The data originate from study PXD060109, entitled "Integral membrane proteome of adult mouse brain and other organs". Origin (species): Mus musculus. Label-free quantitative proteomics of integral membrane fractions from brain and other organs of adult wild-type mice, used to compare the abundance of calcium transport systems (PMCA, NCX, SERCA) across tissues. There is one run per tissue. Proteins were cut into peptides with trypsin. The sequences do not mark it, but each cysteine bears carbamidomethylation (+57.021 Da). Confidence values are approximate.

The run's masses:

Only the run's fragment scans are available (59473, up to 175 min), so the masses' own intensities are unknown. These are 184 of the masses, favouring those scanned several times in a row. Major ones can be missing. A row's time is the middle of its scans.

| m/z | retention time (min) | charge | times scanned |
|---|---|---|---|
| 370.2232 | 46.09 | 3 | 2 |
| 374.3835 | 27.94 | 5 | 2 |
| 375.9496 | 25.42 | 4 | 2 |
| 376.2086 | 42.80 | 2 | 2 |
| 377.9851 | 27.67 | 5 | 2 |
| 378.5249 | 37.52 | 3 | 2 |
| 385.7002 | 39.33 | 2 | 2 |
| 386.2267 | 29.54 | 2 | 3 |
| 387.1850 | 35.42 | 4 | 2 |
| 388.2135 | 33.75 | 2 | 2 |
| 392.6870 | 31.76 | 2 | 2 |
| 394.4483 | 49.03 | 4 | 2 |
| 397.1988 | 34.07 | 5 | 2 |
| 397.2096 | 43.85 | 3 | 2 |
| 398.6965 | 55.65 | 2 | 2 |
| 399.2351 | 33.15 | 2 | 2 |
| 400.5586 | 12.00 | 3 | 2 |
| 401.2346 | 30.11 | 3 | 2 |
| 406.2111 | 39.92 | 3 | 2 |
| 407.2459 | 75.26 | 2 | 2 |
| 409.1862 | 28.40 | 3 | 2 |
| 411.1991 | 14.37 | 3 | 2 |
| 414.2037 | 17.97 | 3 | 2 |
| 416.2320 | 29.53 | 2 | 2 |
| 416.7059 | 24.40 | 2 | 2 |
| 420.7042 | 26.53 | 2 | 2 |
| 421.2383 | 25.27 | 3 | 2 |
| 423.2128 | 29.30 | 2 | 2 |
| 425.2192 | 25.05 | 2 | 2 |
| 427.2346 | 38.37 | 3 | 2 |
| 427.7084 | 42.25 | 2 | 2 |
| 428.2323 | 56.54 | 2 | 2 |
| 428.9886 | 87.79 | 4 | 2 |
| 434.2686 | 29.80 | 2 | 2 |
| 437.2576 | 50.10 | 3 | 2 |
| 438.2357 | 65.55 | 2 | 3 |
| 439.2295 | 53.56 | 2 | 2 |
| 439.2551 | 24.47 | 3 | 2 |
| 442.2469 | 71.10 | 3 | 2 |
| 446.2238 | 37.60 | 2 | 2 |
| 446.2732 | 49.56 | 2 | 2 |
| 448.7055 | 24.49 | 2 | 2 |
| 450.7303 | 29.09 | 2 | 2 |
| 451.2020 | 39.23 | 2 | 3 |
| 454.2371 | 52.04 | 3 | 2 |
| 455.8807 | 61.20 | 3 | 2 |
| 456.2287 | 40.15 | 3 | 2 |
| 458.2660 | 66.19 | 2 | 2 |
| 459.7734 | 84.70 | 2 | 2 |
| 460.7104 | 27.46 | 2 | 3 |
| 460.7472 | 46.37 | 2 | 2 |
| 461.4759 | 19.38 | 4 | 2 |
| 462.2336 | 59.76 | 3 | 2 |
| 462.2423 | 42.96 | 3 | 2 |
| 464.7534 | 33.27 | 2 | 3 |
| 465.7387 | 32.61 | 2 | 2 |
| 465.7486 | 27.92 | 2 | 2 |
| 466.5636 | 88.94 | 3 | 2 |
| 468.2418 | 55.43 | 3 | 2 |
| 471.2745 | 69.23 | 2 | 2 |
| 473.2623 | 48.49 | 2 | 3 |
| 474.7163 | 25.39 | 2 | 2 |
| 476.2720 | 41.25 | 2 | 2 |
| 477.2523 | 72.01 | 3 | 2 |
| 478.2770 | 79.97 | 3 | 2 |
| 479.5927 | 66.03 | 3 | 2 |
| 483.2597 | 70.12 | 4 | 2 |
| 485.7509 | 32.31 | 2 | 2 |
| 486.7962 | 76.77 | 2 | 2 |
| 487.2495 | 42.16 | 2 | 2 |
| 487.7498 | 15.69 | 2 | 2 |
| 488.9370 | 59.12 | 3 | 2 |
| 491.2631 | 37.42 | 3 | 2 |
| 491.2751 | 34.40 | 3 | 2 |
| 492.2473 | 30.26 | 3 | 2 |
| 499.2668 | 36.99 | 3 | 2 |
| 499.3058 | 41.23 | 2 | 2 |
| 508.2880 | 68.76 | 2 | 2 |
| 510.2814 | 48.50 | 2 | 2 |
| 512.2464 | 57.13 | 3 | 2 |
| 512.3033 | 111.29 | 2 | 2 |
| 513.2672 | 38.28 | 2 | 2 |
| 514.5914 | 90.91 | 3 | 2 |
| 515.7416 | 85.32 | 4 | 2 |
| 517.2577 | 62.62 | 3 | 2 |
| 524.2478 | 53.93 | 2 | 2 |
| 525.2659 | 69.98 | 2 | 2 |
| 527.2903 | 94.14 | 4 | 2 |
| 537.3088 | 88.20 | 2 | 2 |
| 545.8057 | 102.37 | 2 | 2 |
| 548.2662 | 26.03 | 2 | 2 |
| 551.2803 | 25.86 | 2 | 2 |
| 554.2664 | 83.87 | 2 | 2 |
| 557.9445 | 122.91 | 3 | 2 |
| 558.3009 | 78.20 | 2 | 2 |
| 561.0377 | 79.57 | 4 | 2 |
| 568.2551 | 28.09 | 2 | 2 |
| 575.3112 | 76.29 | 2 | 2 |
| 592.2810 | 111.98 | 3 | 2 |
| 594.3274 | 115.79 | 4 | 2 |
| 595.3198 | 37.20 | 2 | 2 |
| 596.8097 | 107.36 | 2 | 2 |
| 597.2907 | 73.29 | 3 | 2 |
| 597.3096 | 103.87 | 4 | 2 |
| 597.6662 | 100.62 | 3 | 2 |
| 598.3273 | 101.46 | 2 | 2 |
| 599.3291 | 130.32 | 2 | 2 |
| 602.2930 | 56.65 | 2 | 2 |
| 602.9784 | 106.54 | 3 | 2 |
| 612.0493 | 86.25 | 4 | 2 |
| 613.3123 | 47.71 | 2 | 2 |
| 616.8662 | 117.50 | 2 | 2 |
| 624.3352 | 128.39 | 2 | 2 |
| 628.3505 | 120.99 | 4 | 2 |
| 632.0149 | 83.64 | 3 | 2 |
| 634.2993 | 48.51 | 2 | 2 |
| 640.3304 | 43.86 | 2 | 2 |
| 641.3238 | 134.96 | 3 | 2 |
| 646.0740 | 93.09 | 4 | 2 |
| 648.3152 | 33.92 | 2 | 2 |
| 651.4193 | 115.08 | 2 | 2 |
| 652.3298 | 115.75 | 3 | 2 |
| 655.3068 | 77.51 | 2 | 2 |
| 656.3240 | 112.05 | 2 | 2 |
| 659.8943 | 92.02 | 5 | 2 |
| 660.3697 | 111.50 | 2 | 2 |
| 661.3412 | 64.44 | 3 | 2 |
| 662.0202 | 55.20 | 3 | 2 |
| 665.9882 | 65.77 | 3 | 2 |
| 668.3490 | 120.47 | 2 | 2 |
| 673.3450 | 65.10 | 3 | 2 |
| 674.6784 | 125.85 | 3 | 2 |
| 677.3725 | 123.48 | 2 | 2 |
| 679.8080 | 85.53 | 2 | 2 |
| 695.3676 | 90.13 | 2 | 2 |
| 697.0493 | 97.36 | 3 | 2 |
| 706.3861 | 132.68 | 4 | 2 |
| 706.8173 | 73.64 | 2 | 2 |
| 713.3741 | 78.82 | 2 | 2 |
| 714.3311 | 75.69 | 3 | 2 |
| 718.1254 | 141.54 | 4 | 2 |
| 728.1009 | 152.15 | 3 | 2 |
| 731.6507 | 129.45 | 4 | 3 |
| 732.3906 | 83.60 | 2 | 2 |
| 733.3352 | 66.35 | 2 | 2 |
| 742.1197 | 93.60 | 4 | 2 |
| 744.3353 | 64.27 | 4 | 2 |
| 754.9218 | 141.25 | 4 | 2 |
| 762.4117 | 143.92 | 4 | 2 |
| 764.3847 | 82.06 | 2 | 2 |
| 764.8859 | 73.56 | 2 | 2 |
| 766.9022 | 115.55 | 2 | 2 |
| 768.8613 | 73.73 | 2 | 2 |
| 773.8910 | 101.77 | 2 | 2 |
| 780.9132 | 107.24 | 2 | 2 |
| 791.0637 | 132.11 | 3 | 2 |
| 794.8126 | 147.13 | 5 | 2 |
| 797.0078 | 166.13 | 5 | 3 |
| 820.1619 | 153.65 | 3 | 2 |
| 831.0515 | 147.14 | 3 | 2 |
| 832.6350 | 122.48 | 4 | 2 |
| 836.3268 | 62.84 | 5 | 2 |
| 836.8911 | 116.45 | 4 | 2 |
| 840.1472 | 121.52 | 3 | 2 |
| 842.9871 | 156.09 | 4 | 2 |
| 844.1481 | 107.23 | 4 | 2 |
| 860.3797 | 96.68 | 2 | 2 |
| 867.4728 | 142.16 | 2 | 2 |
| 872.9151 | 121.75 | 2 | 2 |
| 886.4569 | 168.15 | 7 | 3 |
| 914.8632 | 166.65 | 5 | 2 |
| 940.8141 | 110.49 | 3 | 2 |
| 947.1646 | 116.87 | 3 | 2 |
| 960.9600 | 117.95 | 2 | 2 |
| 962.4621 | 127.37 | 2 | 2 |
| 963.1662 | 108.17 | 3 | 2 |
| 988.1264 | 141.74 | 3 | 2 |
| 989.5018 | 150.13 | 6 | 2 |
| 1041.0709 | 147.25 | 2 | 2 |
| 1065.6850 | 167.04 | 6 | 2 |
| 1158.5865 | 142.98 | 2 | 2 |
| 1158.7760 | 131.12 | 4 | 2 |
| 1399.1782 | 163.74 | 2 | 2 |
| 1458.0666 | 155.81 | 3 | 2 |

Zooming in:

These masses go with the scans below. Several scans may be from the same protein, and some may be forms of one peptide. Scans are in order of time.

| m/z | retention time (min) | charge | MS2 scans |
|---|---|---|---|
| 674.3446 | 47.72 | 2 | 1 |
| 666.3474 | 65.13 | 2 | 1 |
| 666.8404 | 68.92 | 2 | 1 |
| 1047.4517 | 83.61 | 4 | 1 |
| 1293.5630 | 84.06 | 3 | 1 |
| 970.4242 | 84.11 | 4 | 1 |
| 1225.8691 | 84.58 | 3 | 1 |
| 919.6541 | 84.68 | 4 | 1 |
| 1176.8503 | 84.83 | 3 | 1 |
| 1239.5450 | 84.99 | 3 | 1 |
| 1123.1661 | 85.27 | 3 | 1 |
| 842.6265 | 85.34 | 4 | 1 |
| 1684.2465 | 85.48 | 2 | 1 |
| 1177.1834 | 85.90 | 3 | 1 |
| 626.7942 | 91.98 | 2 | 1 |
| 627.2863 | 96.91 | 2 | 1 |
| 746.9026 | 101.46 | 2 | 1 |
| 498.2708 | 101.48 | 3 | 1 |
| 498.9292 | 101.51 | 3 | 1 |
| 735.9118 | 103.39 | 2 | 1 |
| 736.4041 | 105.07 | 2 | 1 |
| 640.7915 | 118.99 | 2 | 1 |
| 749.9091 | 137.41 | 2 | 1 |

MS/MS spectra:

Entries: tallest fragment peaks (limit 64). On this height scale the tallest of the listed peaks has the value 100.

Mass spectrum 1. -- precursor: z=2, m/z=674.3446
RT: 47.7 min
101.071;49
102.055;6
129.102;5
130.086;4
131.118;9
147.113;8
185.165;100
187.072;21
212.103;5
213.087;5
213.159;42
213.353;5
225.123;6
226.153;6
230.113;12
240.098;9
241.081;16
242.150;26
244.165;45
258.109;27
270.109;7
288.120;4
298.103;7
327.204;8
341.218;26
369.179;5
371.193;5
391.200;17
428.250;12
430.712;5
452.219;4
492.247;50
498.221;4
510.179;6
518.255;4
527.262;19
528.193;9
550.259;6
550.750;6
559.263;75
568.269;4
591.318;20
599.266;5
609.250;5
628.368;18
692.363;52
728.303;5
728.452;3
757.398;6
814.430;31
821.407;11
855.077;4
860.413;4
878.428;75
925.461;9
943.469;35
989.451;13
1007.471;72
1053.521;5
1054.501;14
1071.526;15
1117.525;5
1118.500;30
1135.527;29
Matches:
- VLQEGETVTM(ox)PK (prob. 0.99)
Peak assignments:
101.071;49 <immonium Q>
102.055;6 <immonium E>
129.102;5 <y1-H2O>
130.086;4 <y1-NH3>
131.118;9 <n/a>
147.113;8 <y1>
185.165;100 <a2>
187.072;21 <int(EG)>
212.103;5 <n/a>
213.087;5 <n/a>
213.159;42 <b2>
213.353;5 <n/a>
225.123;6 <n/a>
226.153;6 <y2-H2O>
230.113;12 <int(QE-CO)>
240.098;9 <int(QE-H2O)>
241.081;16 <n/a>
242.150;26 <int(LQ)>
244.165;45 <y2>
258.109;27 <int(QE)>
270.109;7 <int(GET-H2O)>
288.120;4 <int(GET)>
298.103;7 <n/a>
327.204;8 <y3-CH4SO>
341.218;26 <b3>
369.179;5 <n/a>
371.193;5 <int(LQE)>
391.200;17 <y3>
428.250;12 <y4-CH4SO>
430.712;5 <y8-H2O 2+>
452.219;4 <n/a>
492.247;50 <y4>
498.221;4 <n/a>
510.179;6 <n/a>
518.255;4 <n/a>
527.262;19 <n/a>
528.193;9 <n/a>
550.259;6 <n/a>
550.750;6 <n/a>
559.263;75 <y10-H2O 2+>
568.269;4 <y10 2+>
591.318;20 <y5>
599.266;5 <n/a>
609.250;5 <n/a>
628.368;18 <y6-CH4SO>
692.363;52 <y6>
728.303;5 <n/a>
728.452;3 <n/a>
757.398;6 <n/a>
814.430;31 <y8-CH4SO>
821.407;11 <y7>
855.077;4 <n/a>
860.413;4 <y8-H2O>
878.428;75 <y8>
925.461;9 <n/a>
943.469;35 <y9-CH4SO>
989.451;13 <y9-H2O>
1007.471;72 <y9>
1053.521;5 <n/a>
1054.501;14 <n/a>
1071.526;15 <y10-CH4SO>
1117.525;5 <y10-H2O>
1118.500;30 <y10-NH3>
1135.527;29 <y10>

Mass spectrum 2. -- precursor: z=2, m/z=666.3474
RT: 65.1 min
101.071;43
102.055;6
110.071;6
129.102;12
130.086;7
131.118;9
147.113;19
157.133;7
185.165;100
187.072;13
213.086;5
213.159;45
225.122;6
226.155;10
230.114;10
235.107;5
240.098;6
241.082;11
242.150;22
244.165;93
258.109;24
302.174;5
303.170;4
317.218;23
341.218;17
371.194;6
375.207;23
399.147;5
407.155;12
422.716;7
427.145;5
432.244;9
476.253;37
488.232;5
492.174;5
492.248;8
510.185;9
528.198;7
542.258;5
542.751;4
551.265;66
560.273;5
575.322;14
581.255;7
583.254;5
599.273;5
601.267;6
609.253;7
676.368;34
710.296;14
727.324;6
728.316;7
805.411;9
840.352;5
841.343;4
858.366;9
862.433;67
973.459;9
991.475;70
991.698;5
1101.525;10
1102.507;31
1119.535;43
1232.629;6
Compared with scan 1, this peptide measures about 15.99 Da lighter. Shared peaks include scan 1's b2, b3, y1 and y2. Moved by the same mass: that scan's y3 to 375.21, y4 to 476.25, y5 to 575.32, y6 to 676.37, y7 to 805.41.
Matches:
- VLQEGETVTMPK (prob. 0.99)
Peak assignments:
101.071;43 <immonium Q>
102.055;6 <immonium E>
110.071;6 <n/a>
129.102;12 <y1-H2O>
130.086;7 <y1-NH3>
131.118;9 <n/a>
147.113;19 <y1>
157.133;7 <n/a>
185.165;100 <a2>
187.072;13 <int(EG)>
213.086;5 <n/a>
213.159;45 <b2>
225.122;6 <n/a>
226.155;10 <y2-H2O>
230.114;10 <int(QE-CO)>
235.107;5 <n/a>
240.098;6 <int(QE-H2O)>
241.082;11 <n/a>
242.150;22 <int(LQ)>
244.165;93 <y2>
258.109;24 <int(QE)>
302.174;5 <n/a>
303.170;4 <n/a>
317.218;23 <n/a>
341.218;17 <b3>
371.194;6 <int(LQE)>
375.207;23 <y3>
399.147;5 <n/a>
407.155;12 <n/a>
422.716;7 <y8-H2O 2+>
427.145;5 <n/a>
432.244;9 <n/a>
476.253;37 <y4>
488.232;5 <n/a>
492.174;5 <n/a>
492.248;8 <n/a>
510.185;9 <n/a>
528.198;7 <n/a>
542.258;5 <n/a>
542.751;4 <n/a>
551.265;66 <y10-H2O 2+>
560.273;5 <y10 2+>
575.322;14 <y5>
581.255;7 <n/a>
583.254;5 <n/a>
599.273;5 <n/a>
601.267;6 <n/a>
609.253;7 <n/a>
676.368;34 <y6>
710.296;14 <n/a>
727.324;6 <n/a>
728.316;7 <n/a>
805.411;9 <y7>
840.352;5 <n/a>
841.343;4 <n/a>
858.366;9 <n/a>
862.433;67 <y8>
973.459;9 <y9-H2O>
991.475;70 <y9>
991.698;5 <n/a>
1101.525;10 <y10-H2O>
1102.507;31 <y10-NH3>
1119.535;43 <y10>
1232.629;6 <y11>

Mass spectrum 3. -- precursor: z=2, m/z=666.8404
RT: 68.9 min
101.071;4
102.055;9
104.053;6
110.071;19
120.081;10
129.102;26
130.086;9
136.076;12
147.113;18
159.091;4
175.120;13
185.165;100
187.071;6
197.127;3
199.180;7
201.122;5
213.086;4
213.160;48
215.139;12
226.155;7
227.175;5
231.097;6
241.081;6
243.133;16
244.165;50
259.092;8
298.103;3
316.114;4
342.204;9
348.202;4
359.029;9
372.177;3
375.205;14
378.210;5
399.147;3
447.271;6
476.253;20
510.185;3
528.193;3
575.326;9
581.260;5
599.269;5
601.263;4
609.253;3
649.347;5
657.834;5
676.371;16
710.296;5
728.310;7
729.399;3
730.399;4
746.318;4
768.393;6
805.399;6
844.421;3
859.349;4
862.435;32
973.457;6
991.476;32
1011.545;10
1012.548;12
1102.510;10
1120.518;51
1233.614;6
Relative to scan 2, this peptide measures about 0.99 Da heavier. Shared peaks include scan 2's y1, y2, y3, y4, y5, y6, y8 and y9. Moved by the same mass: scan 2's b3 to 342.20, y10 to 1120.52, y11 to 1233.61.
Matches:
- VLQ(deam)EGETVTMPK (prob. 0.99)
Peak assignments:
101.071;4 <n/a>
102.055;9 <immonium E>
104.053;6 <immonium M>
110.071;19 <n/a>
120.081;10 <n/a>
129.102;26 <y1-H2O>
130.086;9 <y1-NH3>
136.076;12 <n/a>
147.113;18 <y1>
159.091;4 <n/a>
175.120;13 <n/a>
185.165;100 <a2>
187.071;6 <int(EG)>
197.127;3 <n/a>
199.180;7 <n/a>
201.122;5 <int(TV)>
213.086;4 <int(ET-H2O)>
213.160;48 <b2>
215.139;12 <int(LQ(deam)-CO)>
226.155;7 <y2-H2O>
227.175;5 <n/a>
231.097;6 <int(ET)>
241.081;6 <int(Q(deam)E-H2O)>
243.133;16 <int(LQ(deam))>
244.165;50 <y2>
259.092;8 <int(Q(deam)E)>
298.103;3 <int(Q(deam)EG-H2O)>
316.114;4 <int(Q(deam)EG)>
342.204;9 <b3>
348.202;4 <n/a>
359.029;9 <n/a>
372.177;3 <int(LQ(deam)E)>
375.205;14 <y3>
378.210;5 <n/a>
399.147;3 <n/a>
447.271;6 <n/a>
476.253;20 <y4>
510.185;3 <n/a>
528.193;3 <n/a>
575.326;9 <y5>
581.260;5 <n/a>
599.269;5 <n/a>
601.263;4 <n/a>
609.253;3 <n/a>
649.347;5 <n/a>
657.834;5 <precursor-H2O 2+>
676.371;16 <y6>
710.296;5 <n/a>
728.310;7 <n/a>
729.399;3 <n/a>
730.399;4 <n/a>
746.318;4 <n/a>
768.393;6 <n/a>
805.399;6 <n/a>
844.421;3 <y8-H2O>
859.349;4 <n/a>
862.435;32 <y8>
973.457;6 <y9-H2O>
991.476;32 <y9>
1011.545;10 <n/a>
1012.548;12 <n/a>
1102.510;10 <y10-H2O>
1120.518;51 <y10>
1233.614;6 <y11>

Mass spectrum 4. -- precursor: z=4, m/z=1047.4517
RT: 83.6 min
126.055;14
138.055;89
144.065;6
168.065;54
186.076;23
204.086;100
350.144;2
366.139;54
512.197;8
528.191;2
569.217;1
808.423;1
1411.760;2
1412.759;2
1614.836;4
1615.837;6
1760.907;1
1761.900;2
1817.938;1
Matches: unidentified

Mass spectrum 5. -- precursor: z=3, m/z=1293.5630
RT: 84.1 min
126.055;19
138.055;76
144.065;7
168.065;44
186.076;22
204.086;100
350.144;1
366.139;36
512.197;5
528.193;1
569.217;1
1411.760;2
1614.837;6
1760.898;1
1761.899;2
Matches: unidentified

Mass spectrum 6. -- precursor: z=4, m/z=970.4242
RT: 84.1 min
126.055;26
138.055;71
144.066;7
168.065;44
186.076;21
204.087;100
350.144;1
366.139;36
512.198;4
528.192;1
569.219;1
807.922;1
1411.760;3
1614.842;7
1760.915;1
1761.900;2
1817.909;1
Matches: unidentified

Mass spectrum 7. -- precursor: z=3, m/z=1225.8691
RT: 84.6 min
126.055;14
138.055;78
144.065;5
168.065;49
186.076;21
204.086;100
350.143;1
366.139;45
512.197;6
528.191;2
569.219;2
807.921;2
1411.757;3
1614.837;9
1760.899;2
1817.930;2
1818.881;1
Matches: unassigned

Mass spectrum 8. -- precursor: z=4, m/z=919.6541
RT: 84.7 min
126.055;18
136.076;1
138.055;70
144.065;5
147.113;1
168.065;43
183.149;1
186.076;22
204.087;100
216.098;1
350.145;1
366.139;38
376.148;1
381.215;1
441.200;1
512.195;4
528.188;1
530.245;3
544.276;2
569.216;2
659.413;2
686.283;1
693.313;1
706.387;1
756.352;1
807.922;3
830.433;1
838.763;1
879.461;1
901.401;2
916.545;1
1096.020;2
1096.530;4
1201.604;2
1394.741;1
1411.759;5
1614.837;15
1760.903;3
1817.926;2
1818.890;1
Matches:
- AFYNGSLTAQIVK with an N-glycan of about 2264 Da, composition not settled (prob. 0.90)
Peak assignments:
126.055;18 <n/a>
136.076;1 <immonium Y>
138.055;70 <oxonium HexNAc fragment>
144.065;5 <oxonium HexNAc fragment>
147.113;1 <y1>
168.065;43 <oxonium HexNAc-2H2O>
183.149;1 <n/a>
186.076;22 <oxonium HexNAc-H2O>
204.087;100 <oxonium HexNAc>
216.098;1 <n/a>
350.145;1 <n/a>
366.139;38 <oxonium HexHexNAc>
376.148;1 <n/a>
381.215;1 <n/a>
441.200;1 <n/a>
512.195;4 <oxonium HexHexNAcFuc>
528.188;1 <oxonium Hex2HexNAc>
530.245;3 <n/a>
544.276;2 <n/a>
569.216;2 <n/a>
659.413;2 <y6>
686.283;1 <n/a>
693.313;1 <n/a>
706.387;1 <Y0 2+>
756.352;1 <n/a>
807.922;3 <Y1 2+>
830.433;1 <n/a>
838.763;1 <n/a>
879.461;1 <n/a>
901.401;2 <n/a>
916.545;1 <y9>
1096.020;2 <n/a>
1096.530;4 <n/a>
1201.604;2 <n/a>
1394.741;1 <n/a>
1411.759;5 <Y0>
1614.837;15 <Y1>
1760.903;3 <Y1+Fuc>
1817.926;2 <Y2>
1818.890;1 <n/a>

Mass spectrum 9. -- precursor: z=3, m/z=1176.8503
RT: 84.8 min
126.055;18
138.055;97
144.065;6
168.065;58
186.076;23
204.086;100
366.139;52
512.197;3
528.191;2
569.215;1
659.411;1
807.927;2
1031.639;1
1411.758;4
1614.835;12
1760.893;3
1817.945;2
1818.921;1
Matches: no reliable match

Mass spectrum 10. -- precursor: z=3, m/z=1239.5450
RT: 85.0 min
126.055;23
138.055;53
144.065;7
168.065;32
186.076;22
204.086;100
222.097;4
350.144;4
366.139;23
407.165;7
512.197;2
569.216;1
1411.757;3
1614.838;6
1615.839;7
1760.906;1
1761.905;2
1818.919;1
Matches: no peptide assigned

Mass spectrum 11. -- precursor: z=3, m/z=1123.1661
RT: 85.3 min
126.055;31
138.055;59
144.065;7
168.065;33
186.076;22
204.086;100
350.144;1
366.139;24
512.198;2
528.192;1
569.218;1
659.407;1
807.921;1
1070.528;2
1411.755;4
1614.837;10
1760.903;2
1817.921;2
Matches: unidentified

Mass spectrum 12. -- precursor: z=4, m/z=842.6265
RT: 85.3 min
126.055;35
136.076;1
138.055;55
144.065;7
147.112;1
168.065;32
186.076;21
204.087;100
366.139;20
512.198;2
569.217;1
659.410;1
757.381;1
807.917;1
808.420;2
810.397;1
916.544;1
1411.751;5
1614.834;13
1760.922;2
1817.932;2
Matches:
- AFYNGSLTAQIVK plus an N-glycan near 1956 Da; its composition is open (prob. 0.90)
Peak assignments:
126.055;35 <n/a>
136.076;1 <immonium Y>
138.055;55 <oxonium HexNAc fragment>
144.065;7 <oxonium HexNAc fragment>
147.112;1 <y1>
168.065;32 <oxonium HexNAc-2H2O>
186.076;21 <oxonium HexNAc-H2O>
204.087;100 <oxonium HexNAc>
366.139;20 <oxonium HexHexNAc>
512.198;2 <oxonium HexHexNAcFuc>
569.217;1 <n/a>
659.410;1 <y6>
757.381;1 <n/a>
807.917;1 <Y1 2+>
808.420;2 <Y1 2+ isotope>
810.397;1 <n/a>
916.544;1 <y9>
1411.751;5 <Y0>
1614.834;13 <Y1>
1760.922;2 <Y1+Fuc>
1817.932;2 <Y2>

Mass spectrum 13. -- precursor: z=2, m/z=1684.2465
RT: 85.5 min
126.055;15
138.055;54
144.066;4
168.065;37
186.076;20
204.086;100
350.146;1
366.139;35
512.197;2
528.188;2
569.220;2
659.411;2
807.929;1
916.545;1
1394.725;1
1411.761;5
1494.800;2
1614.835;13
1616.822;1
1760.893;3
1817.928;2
Matches: unknown

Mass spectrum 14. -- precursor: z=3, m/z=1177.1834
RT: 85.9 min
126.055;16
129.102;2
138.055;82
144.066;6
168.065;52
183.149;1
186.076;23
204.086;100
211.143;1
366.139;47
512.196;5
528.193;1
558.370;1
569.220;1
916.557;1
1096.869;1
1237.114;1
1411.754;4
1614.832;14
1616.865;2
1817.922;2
Matches: no confident match

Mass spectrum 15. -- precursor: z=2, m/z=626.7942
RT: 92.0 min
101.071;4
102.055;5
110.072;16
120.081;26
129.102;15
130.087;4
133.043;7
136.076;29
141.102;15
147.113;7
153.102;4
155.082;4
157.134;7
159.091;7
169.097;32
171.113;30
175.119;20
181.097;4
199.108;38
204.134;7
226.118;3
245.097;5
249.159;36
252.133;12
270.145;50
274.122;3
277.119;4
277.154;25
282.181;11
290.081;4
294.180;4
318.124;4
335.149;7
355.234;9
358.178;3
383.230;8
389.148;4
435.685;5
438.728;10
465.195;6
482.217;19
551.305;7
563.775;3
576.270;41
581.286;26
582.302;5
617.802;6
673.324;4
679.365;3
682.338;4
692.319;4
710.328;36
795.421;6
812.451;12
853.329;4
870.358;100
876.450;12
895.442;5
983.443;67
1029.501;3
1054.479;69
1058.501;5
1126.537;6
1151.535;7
Matches:
- TPALCEVFCR (prob. 0.99)
Peak assignments:
101.071;4 <n/a>
102.055;5 <immonium E>
110.072;16 <n/a>
120.081;26 <immonium F>
129.102;15 <n/a>
130.087;4 <n/a>
133.043;7 <immonium C(cam)>
136.076;29 <n/a>
141.102;15 <int(PA-CO)>
147.113;7 <n/a>
153.102;4 <n/a>
155.082;4 <n/a>
157.134;7 <n/a>
159.091;7 <n/a>
169.097;32 <int(PA)>
171.113;30 <a2>
175.119;20 <y1>
181.097;4 <b2-H2O>
199.108;38 <b2>
204.134;7 <n/a>
226.118;3 <n/a>
245.097;5 <n/a>
249.159;36 <n/a>
252.133;12 <b3-H2O>
270.145;50 <b3>
274.122;3 <int(LC)>
277.119;4 <n/a>
277.154;25 <n/a>
282.181;11 <int(PAL)>
290.081;4 <int(CE)>
294.180;4 <n/a>
318.124;4 <y2-NH3>
335.149;7 <y2>
355.234;9 <a4>
358.178;3 <n/a>
383.230;8 <b4>
389.148;4 <int(CEV)>
435.685;5 <y6 2+>
438.728;10 <n/a>
465.195;6 <y3-NH3>
482.217;19 <y3>
551.305;7 <n/a>
563.775;3 <n/a>
576.270;41 <y9 2+>
581.286;26 <y4>
582.302;5 <n/a>
617.802;6 <n/a>
673.324;4 <n/a>
679.365;3 <n/a>
682.338;4 <n/a>
692.319;4 <y5-H2O>
710.328;36 <y5>
795.421;6 <n/a>
812.451;12 <n/a>
853.329;4 <y6-NH3>
870.358;100 <y6>
876.450;12 <n/a>
895.442;5 <n/a>
983.443;67 <y7>
1029.501;3 <n/a>
1054.479;69 <y8>
1058.501;5 <n/a>
1126.537;6 <n/a>
1151.535;7 <y9>

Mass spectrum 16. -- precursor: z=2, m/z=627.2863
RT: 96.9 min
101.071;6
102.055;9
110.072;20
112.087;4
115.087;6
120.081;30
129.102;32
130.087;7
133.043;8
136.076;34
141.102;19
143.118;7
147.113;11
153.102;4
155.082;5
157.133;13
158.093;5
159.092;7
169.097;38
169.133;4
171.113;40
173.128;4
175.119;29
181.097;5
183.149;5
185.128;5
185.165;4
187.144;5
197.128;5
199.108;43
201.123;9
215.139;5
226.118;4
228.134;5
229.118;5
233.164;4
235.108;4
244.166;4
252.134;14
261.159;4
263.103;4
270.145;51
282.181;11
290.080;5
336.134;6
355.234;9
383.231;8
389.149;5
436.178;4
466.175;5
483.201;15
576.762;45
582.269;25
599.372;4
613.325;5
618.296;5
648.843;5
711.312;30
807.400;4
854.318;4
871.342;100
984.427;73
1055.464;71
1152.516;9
Matches: unidentified

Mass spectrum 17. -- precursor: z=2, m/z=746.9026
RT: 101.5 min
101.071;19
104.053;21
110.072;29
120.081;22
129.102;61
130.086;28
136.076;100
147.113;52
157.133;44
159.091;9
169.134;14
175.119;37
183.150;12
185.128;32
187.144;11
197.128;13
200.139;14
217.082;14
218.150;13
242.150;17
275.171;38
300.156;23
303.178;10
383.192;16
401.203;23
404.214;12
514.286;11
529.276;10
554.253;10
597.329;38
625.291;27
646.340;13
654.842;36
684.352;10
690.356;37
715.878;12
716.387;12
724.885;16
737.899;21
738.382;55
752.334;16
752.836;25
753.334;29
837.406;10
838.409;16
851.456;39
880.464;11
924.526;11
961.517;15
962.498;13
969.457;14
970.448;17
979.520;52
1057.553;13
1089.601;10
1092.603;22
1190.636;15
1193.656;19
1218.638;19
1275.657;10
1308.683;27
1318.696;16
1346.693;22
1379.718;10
Matches: unknown

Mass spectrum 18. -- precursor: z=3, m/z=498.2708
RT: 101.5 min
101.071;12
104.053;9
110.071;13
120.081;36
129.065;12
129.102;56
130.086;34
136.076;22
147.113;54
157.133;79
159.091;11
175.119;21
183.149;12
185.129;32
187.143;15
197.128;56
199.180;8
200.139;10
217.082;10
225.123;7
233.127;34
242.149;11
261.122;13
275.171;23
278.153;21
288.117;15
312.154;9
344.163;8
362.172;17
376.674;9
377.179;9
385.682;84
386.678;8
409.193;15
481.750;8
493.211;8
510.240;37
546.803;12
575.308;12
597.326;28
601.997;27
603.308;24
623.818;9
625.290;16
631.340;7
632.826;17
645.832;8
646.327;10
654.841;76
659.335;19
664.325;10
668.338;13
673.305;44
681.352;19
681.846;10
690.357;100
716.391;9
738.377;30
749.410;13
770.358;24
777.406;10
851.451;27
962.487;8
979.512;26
Matches:
- LADTLQILAQEGAK with a sodium ion in place of a proton (+21.982 Da); the site is not settled (prob. 0.90)
Peak assignments:
101.071;12 <immonium Q>
104.053;9 <n/a>
110.071;13 <n/a>
120.081;36 <n/a>
129.065;12 <int(GA)>
129.102;56 <y1-H2O>
130.086;34 <y1-NH3>
136.076;22 <n/a>
147.113;54 <y1>
157.133;79 <a2>
159.091;11 <n/a>
175.119;21 <n/a>
183.149;12 <n/a>
185.129;32 <b2>
187.143;15 <n/a>
197.128;56 <n/a>
199.180;8 <n/a>
200.139;10 <y2-H2O>
217.082;10 <int(DT)>
225.123;7 <n/a>
233.127;34 <n/a>
242.149;11 <int(LQ)>
261.122;13 <n/a>
275.171;23 <y3>
278.153;21 <n/a>
288.117;15 <int(ADT)>
312.154;9 <n/a>
344.163;8 <n/a>
362.172;17 <n/a>
376.674;9 <n/a>
377.179;9 <n/a>
385.682;84 <n/a>
386.678;8 <n/a>
409.193;15 <n/a>
481.750;8 <y9-NH3 2+>
493.211;8 <n/a>
510.240;37 <n/a>
546.803;12 <y10 2+>
575.308;12 <n/a>
597.326;28 <y11 2+>
601.997;27 <n/a>
603.308;24 <n/a>
623.818;9 <n/a>
625.290;16 <y6>
631.340;7 <n/a>
632.826;17 <n/a>
645.832;8 <y12-H2O 2+>
646.327;10 <y12-NH3 2+>
654.841;76 <y12 2+>
659.335;19 <n/a>
664.325;10 <n/a>
668.338;13 <n/a>
673.305;44 <n/a>
681.352;19 <y13-H2O 2+>
681.846;10 <y13-NH3 2+>
690.357;100 <y13 2+>
716.391;9 <n/a>
738.377;30 <y7>
749.410;13 <n/a>
770.358;24 <n/a>
777.406;10 <n/a>
851.451;27 <y8>
962.487;8 <y9-NH3>
979.512;26 <y9>

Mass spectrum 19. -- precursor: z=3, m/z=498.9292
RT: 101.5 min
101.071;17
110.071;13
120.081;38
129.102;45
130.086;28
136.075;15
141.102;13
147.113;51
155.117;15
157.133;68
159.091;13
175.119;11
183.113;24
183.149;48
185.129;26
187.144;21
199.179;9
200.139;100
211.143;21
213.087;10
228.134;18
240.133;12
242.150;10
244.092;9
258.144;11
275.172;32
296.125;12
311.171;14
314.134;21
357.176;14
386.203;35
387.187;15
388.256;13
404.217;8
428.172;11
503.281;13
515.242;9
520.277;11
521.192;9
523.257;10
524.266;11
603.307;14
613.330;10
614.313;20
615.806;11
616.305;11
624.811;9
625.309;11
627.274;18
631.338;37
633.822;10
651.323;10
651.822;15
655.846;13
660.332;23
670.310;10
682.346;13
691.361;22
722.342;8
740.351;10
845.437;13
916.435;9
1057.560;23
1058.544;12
Compared with scan 18, the neutral mass is about 1.98 Da heavier. Shared peaks include that scan's b2, y1 and y3. Shifted by that mass: that scan's y6 to 627.27, y7 to 740.35.
Matches:
- LADTLQILAQEGAK and an aluminium ion in place of three protons (+23.958 Da), position not fixed by the fragments (prob. 0.90)
Peak assignments:
101.071;17 <immonium Q>
110.071;13 <n/a>
120.081;38 <n/a>
129.102;45 <y1-H2O>
130.086;28 <y1-NH3>
136.075;15 <n/a>
141.102;13 <n/a>
147.113;51 <y1>
155.117;15 <n/a>
157.133;68 <a2>
159.091;13 <n/a>
175.119;11 <n/a>
183.113;24 <n/a>
183.149;48 <n/a>
185.129;26 <b2>
187.144;21 <n/a>
199.179;9 <n/a>
200.139;100 <y2-H2O>
211.143;21 <n/a>
213.087;10 <n/a>
228.134;18 <n/a>
240.133;12 <n/a>
242.150;10 <n/a>
244.092;9 <n/a>
258.144;11 <y3-NH3>
275.172;32 <y3>
296.125;12 <n/a>
311.171;14 <n/a>
314.134;21 <n/a>
357.176;14 <n/a>
386.203;35 <n/a>
387.187;15 <n/a>
388.256;13 <n/a>
404.217;8 <n/a>
428.172;11 <y4>
503.281;13 <n/a>
515.242;9 <n/a>
520.277;11 <n/a>
521.192;9 <n/a>
523.257;10 <n/a>
524.266;11 <n/a>
603.307;14 <n/a>
613.330;10 <n/a>
614.313;20 <n/a>
615.806;11 <n/a>
616.305;11 <n/a>
624.811;9 <n/a>
625.309;11 <n/a>
627.274;18 <y6>
631.338;37 <n/a>
633.822;10 <n/a>
651.323;10 <n/a>
651.822;15 <n/a>
655.846;13 <n/a>
660.332;23 <n/a>
670.310;10 <n/a>
682.346;13 <y13-H2O 2+>
691.361;22 <n/a>
722.342;8 <y7-H2O>
740.351;10 <y7>
845.437;13 <n/a>
916.435;9 <n/a>
1057.560;23 <n/a>
1058.544;12 <n/a>

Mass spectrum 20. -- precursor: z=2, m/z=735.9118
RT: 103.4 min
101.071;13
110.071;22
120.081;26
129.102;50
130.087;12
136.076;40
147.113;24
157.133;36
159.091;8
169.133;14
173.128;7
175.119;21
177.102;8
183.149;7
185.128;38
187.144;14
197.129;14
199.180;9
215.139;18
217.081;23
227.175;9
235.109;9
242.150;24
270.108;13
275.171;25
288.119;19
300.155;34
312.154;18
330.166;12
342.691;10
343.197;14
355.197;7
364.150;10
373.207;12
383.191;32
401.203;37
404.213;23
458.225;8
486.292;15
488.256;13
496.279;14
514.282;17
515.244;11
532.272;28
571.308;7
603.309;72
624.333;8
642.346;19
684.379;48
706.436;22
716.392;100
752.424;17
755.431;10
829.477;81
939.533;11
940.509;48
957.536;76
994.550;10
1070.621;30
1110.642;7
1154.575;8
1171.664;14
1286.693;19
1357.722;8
Relative to scan 18, this peptide measures about 21.98 Da lighter. The peaks in common include scan 18's b2, y1 and y3. Shifted by that mass: that scan's y6 to 603.31, y7 to 716.39, y8 to 829.48, y9 to 957.54.
Matches:
- LADTLQILAQEGAK (prob. 0.99)
Peak assignments:
101.071;13 <immonium Q>
110.071;22 <n/a>
120.081;26 <n/a>
129.102;50 <y1-H2O>
130.087;12 <y1-NH3>
136.076;40 <n/a>
147.113;24 <y1>
157.133;36 <a2>
159.091;8 <n/a>
169.133;14 <n/a>
173.128;7 <n/a>
175.119;21 <n/a>
177.102;8 <n/a>
183.149;7 <n/a>
185.128;38 <b2>
187.144;14 <int(TL-CO)>
197.129;14 <int(TL-H2O)>
199.180;9 <int(IL-CO)>
215.139;18 <int(TL)>
217.081;23 <int(DT)>
227.175;9 <int(IL)>
235.109;9 <n/a>
242.150;24 <int(LQ)>
270.108;13 <int(ADT-H2O)>
275.171;25 <y3>
288.119;19 <int(ADT)>
300.155;34 <b3>
312.154;18 <int(DTL-H2O)>
330.166;12 <int(DTL)>
342.691;10 <n/a>
343.197;14 <int(TLQ)>
355.197;7 <n/a>
364.150;10 <n/a>
373.207;12 <a4>
383.191;32 <b4-H2O>
401.203;37 <b4>
404.213;23 <y4>
458.225;8 <int(DTLQ)>
486.292;15 <a5>
488.256;13 <n/a>
496.279;14 <b5-H2O>
514.282;17 <b5>
515.244;11 <y5-NH3>
532.272;28 <y5>
571.308;7 <n/a>
603.309;72 <y6>
624.333;8 <b6-H2O>
642.346;19 <b6>
684.379;48 <n/a>
706.436;22 <n/a>
716.392;100 <y7>
752.424;17 <n/a>
755.431;10 <b7>
829.477;81 <y8>
939.533;11 <n/a>
940.509;48 <y9-NH3>
957.536;76 <y9>
994.550;10 <n/a>
1070.621;30 <y10>
1110.642;7 <n/a>
1154.575;8 <n/a>
1171.664;14 <y11>
1286.693;19 <y12>
1357.722;8 <y13>

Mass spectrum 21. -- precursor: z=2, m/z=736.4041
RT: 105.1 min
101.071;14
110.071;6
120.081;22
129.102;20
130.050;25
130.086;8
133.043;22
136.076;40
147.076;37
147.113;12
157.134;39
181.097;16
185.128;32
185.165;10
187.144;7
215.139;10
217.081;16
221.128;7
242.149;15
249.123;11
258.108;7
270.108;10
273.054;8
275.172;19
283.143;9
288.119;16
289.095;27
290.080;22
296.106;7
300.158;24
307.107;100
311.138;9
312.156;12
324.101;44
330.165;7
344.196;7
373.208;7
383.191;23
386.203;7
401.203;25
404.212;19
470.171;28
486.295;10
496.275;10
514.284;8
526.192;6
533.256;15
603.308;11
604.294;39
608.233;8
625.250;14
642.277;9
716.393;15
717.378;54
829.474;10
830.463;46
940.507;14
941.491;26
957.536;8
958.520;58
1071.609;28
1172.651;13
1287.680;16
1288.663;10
Against scan 20, this peptide measures about 0.98 Da heavier. Recurring here: scan 20's b2, b3, b4, b5, y1, y3 and y4. Moved by the same mass: that scan's y5 to 533.26, y6 to 604.29, y7 to 717.38, y8 to 830.46, y9 to 958.52.
Matches:
- LADTLQILAQ(deam)EGAK (prob. 0.99)
Peak assignments:
101.071;14 <immonium Q>
110.071;6 <n/a>
120.081;22 <n/a>
129.102;20 <y1-H2O>
130.050;25 <n/a>
130.086;8 <y1-NH3>
133.043;22 <n/a>
136.076;40 <n/a>
147.076;37 <n/a>
147.113;12 <y1>
157.134;39 <a2>
181.097;16 <n/a>
185.128;32 <b2>
185.165;10 <n/a>
187.144;7 <int(TL-CO)>
215.139;10 <int(TL)>
217.081;16 <int(DT)>
221.128;7 <n/a>
242.149;15 <int(LQ)>
249.123;11 <n/a>
258.108;7 <int(EGA)>
270.108;10 <int(ADT-H2O)>
273.054;8 <n/a>
275.172;19 <y3>
283.143;9 <n/a>
288.119;16 <int(ADT)>
289.095;27 <n/a>
290.080;22 <n/a>
296.106;7 <n/a>
300.158;24 <b3>
307.107;100 <n/a>
311.138;9 <n/a>
312.156;12 <int(DTL-H2O)>
324.101;44 <n/a>
330.165;7 <int(DTL)>
344.196;7 <n/a>
373.208;7 <a4>
383.191;23 <b4-H2O>
386.203;7 <y4-H2O>
401.203;25 <b4>
404.212;19 <y4>
470.171;28 <n/a>
486.295;10 <a5>
496.275;10 <b5-H2O>
514.284;8 <b5>
526.192;6 <n/a>
533.256;15 <y5>
603.308;11 <n/a>
604.294;39 <y6>
608.233;8 <n/a>
625.250;14 <n/a>
642.277;9 <n/a>
716.393;15 <n/a>
717.378;54 <y7>
829.474;10 <n/a>
830.463;46 <y8>
940.507;14 <y9-H2O>
941.491;26 <y9-NH3>
957.536;8 <n/a>
958.520;58 <y9>
1071.609;28 <y10>
1172.651;13 <y11>
1287.680;16 <y12>
1288.663;10 <n/a>

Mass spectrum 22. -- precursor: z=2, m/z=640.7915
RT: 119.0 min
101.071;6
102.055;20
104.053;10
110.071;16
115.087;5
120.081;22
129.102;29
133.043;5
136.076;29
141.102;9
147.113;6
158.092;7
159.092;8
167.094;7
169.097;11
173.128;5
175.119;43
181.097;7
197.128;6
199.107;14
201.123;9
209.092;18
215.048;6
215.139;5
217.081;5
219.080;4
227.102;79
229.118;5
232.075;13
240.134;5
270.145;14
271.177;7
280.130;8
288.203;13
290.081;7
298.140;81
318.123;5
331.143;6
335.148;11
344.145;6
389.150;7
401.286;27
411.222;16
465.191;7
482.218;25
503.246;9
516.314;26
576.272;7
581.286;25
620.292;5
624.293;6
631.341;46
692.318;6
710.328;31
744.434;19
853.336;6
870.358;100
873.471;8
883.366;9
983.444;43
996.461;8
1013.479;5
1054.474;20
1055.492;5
Against scan 15, this peptide measures about 27.99 Da heavier. Shared peaks include that scan's y2, y3, y4, y5, y6, y7, y8 and y9 2+. Moved by the same mass: scan 15's b2 to 227.10, b3 to 298.14, b4 to 411.22.
Matches:
- (fo)-TPALCEVFCR (prob. 0.90)
Peak assignments:
101.071;6 <n/a>
102.055;20 <a1>
104.053;10 <n/a>
110.071;16 <n/a>
115.087;5 <n/a>
120.081;22 <immonium F>
129.102;29 <n/a>
133.043;5 <immonium C(cam)>
136.076;29 <n/a>
141.102;9 <int(PA-CO)>
147.113;6 <n/a>
158.092;7 <y1-NH3>
159.092;8 <n/a>
167.094;7 <n/a>
169.097;11 <int(PA)>
173.128;5 <n/a>
175.119;43 <y1>
181.097;7 <n/a>
197.128;6 <n/a>
199.107;14 <a2>
201.123;9 <int(EV-CO)>
209.092;18 <b2-H2O>
215.048;6 <n/a>
215.139;5 <n/a>
217.081;5 <n/a>
219.080;4 <n/a>
227.102;79 <b2>
229.118;5 <int(EV)>
232.075;13 <n/a>
240.134;5 <n/a>
270.145;14 <a3>
271.177;7 <n/a>
280.130;8 <b3-H2O>
288.203;13 <n/a>
290.081;7 <int(CE)>
298.140;81 <b3>
318.123;5 <y2-NH3>
331.143;6 <n/a>
335.148;11 <y2>
344.145;6 <n/a>
389.150;7 <int(CEV)>
401.286;27 <n/a>
411.222;16 <b4>
465.191;7 <y3-NH3>
482.218;25 <y3>
503.246;9 <n/a>
516.314;26 <n/a>
576.272;7 <y9 2+>
581.286;25 <y4>
620.292;5 <n/a>
624.293;6 <n/a>
631.341;46 <n/a>
692.318;6 <y5-H2O>
710.328;31 <y5>
744.434;19 <n/a>
853.336;6 <y6-NH3>
870.358;100 <y6>
873.471;8 <n/a>
883.366;9 <n/a>
983.444;43 <y7>
996.461;8 <n/a>
1013.479;5 <n/a>
1054.474;20 <y8>
1055.492;5 <n/a>

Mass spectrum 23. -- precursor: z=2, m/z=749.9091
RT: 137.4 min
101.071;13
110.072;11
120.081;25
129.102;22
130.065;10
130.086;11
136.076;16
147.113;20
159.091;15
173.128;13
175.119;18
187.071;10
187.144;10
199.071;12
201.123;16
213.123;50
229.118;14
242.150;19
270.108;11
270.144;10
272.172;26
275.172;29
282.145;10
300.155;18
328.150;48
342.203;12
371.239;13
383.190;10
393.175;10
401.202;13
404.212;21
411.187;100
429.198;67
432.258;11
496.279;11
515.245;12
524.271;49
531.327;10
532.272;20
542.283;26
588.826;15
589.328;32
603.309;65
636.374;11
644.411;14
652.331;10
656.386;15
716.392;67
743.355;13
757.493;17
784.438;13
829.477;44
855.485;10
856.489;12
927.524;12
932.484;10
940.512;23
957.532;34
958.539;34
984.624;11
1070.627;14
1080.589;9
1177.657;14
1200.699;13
Relative to scan 20, this peptide measures about 27.99 Da heavier. Shared peaks include scan 20's y3, y4, y5, y6, y7, y8, y9 and y10. Shifted by that mass: scan 20's b2 to 213.12, b3 to 328.15, b4 to 429.20, b5 to 542.28.
Matches:
- (fo)-LADTLQILAQEGAK (prob. 0.90)
Peak assignments:
101.071;13 <immonium Q>
110.072;11 <n/a>
120.081;25 <n/a>
129.102;22 <y1-H2O>
130.065;10 <n/a>
130.086;11 <y1-NH3>
136.076;16 <n/a>
147.113;20 <y1>
159.091;15 <n/a>
173.128;13 <n/a>
175.119;18 <n/a>
187.071;10 <int(AD)>
187.144;10 <n/a>
199.071;12 <n/a>
201.123;16 <y2-NH3>
213.123;50 <b2>
229.118;14 <n/a>
242.150;19 <int(LQ)>
270.108;11 <n/a>
270.144;10 <n/a>
272.172;26 <n/a>
275.172;29 <y3>
282.145;10 <n/a>
300.155;18 <a3>
328.150;48 <b3>
342.203;12 <n/a>
371.239;13 <n/a>
383.190;10 <n/a>
393.175;10 <n/a>
401.202;13 <a4>
404.212;21 <y4>
411.187;100 <b4-H2O>
429.198;67 <b4>
432.258;11 <n/a>
496.279;11 <n/a>
515.245;12 <y5-NH3>
524.271;49 <b5-H2O>
531.327;10 <n/a>
532.272;20 <y5>
542.283;26 <b5>
588.826;15 <n/a>
589.328;32 <n/a>
603.309;65 <y6>
636.374;11 <n/a>
644.411;14 <n/a>
652.331;10 <b6-H2O>
656.386;15 <n/a>
716.392;67 <y7>
743.355;13 <n/a>
757.493;17 <n/a>
784.438;13 <n/a>
829.477;44 <y8>
855.485;10 <n/a>
856.489;12 <n/a>
927.524;12 <n/a>
932.484;10 <n/a>
940.512;23 <y9-NH3>
957.532;34 <y9>
958.539;34 <y9 isotope>
984.624;11 <n/a>
1070.627;14 <y10>
1080.589;9 <n/a>
1177.657;14 <n/a>
1200.699;13 <n/a>

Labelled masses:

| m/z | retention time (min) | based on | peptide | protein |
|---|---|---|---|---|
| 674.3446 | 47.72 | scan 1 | VLQEGETVTM(ox)PK | Ggt1 |
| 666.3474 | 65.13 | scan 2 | VLQEGETVTMPK | Ggt1 |
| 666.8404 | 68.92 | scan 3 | VLQ(deam)EGETVTMPK | Ggt1 |
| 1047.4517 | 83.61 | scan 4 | unknown | - |
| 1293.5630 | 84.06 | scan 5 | unknown | - |
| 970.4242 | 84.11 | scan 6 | unknown | - |
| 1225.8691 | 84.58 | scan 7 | unknown | - |
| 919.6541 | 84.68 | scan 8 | AFYNGSLTAQIVK, glycosylated (about 2264 Da of glycan, composition uncertain) | Ggt1 |
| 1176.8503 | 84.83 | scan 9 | unknown | - |
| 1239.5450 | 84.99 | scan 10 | unknown | - |
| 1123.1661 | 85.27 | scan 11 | unknown | - |
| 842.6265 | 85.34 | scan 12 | AFYNGSLTAQIVK carrying about 1956 Da of N-glycan of unsettled composition | Ggt1 |
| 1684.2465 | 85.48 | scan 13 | unknown | - |
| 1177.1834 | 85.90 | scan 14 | unknown | - |
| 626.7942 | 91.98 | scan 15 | TPALCEVFCR | Ggt1 |
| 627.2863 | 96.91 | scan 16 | unknown | - |
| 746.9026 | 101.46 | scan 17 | unknown | - |
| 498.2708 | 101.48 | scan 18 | LADTLQILAQEGAK plus a sodium ion in place of a proton (+21.982 Da), site not determined | Ggt1 |
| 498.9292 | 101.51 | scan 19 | LADTLQILAQEGAK plus an aluminium ion in place of three protons (+23.958 Da), site not determined | Ggt1 |
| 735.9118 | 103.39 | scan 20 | LADTLQILAQEGAK | Ggt1 |
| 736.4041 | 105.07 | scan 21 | LADTLQILAQ(deam)EGAK | Ggt1 |
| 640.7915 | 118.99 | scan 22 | (fo)-TPALCEVFCR | Ggt1 |
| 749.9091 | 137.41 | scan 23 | (fo)-LADTLQILAQEGAK | Ggt1 |

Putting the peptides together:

- Scans 1, 2, 3, 8, 12, 15, 18, 19, 20, 21, 22 and 23: 4 peptides of Glutathione hydrolase 1 proenzyme (Ggt1, Q60928). These scans cover residues 187-196 and 200-238 of its 568 residues.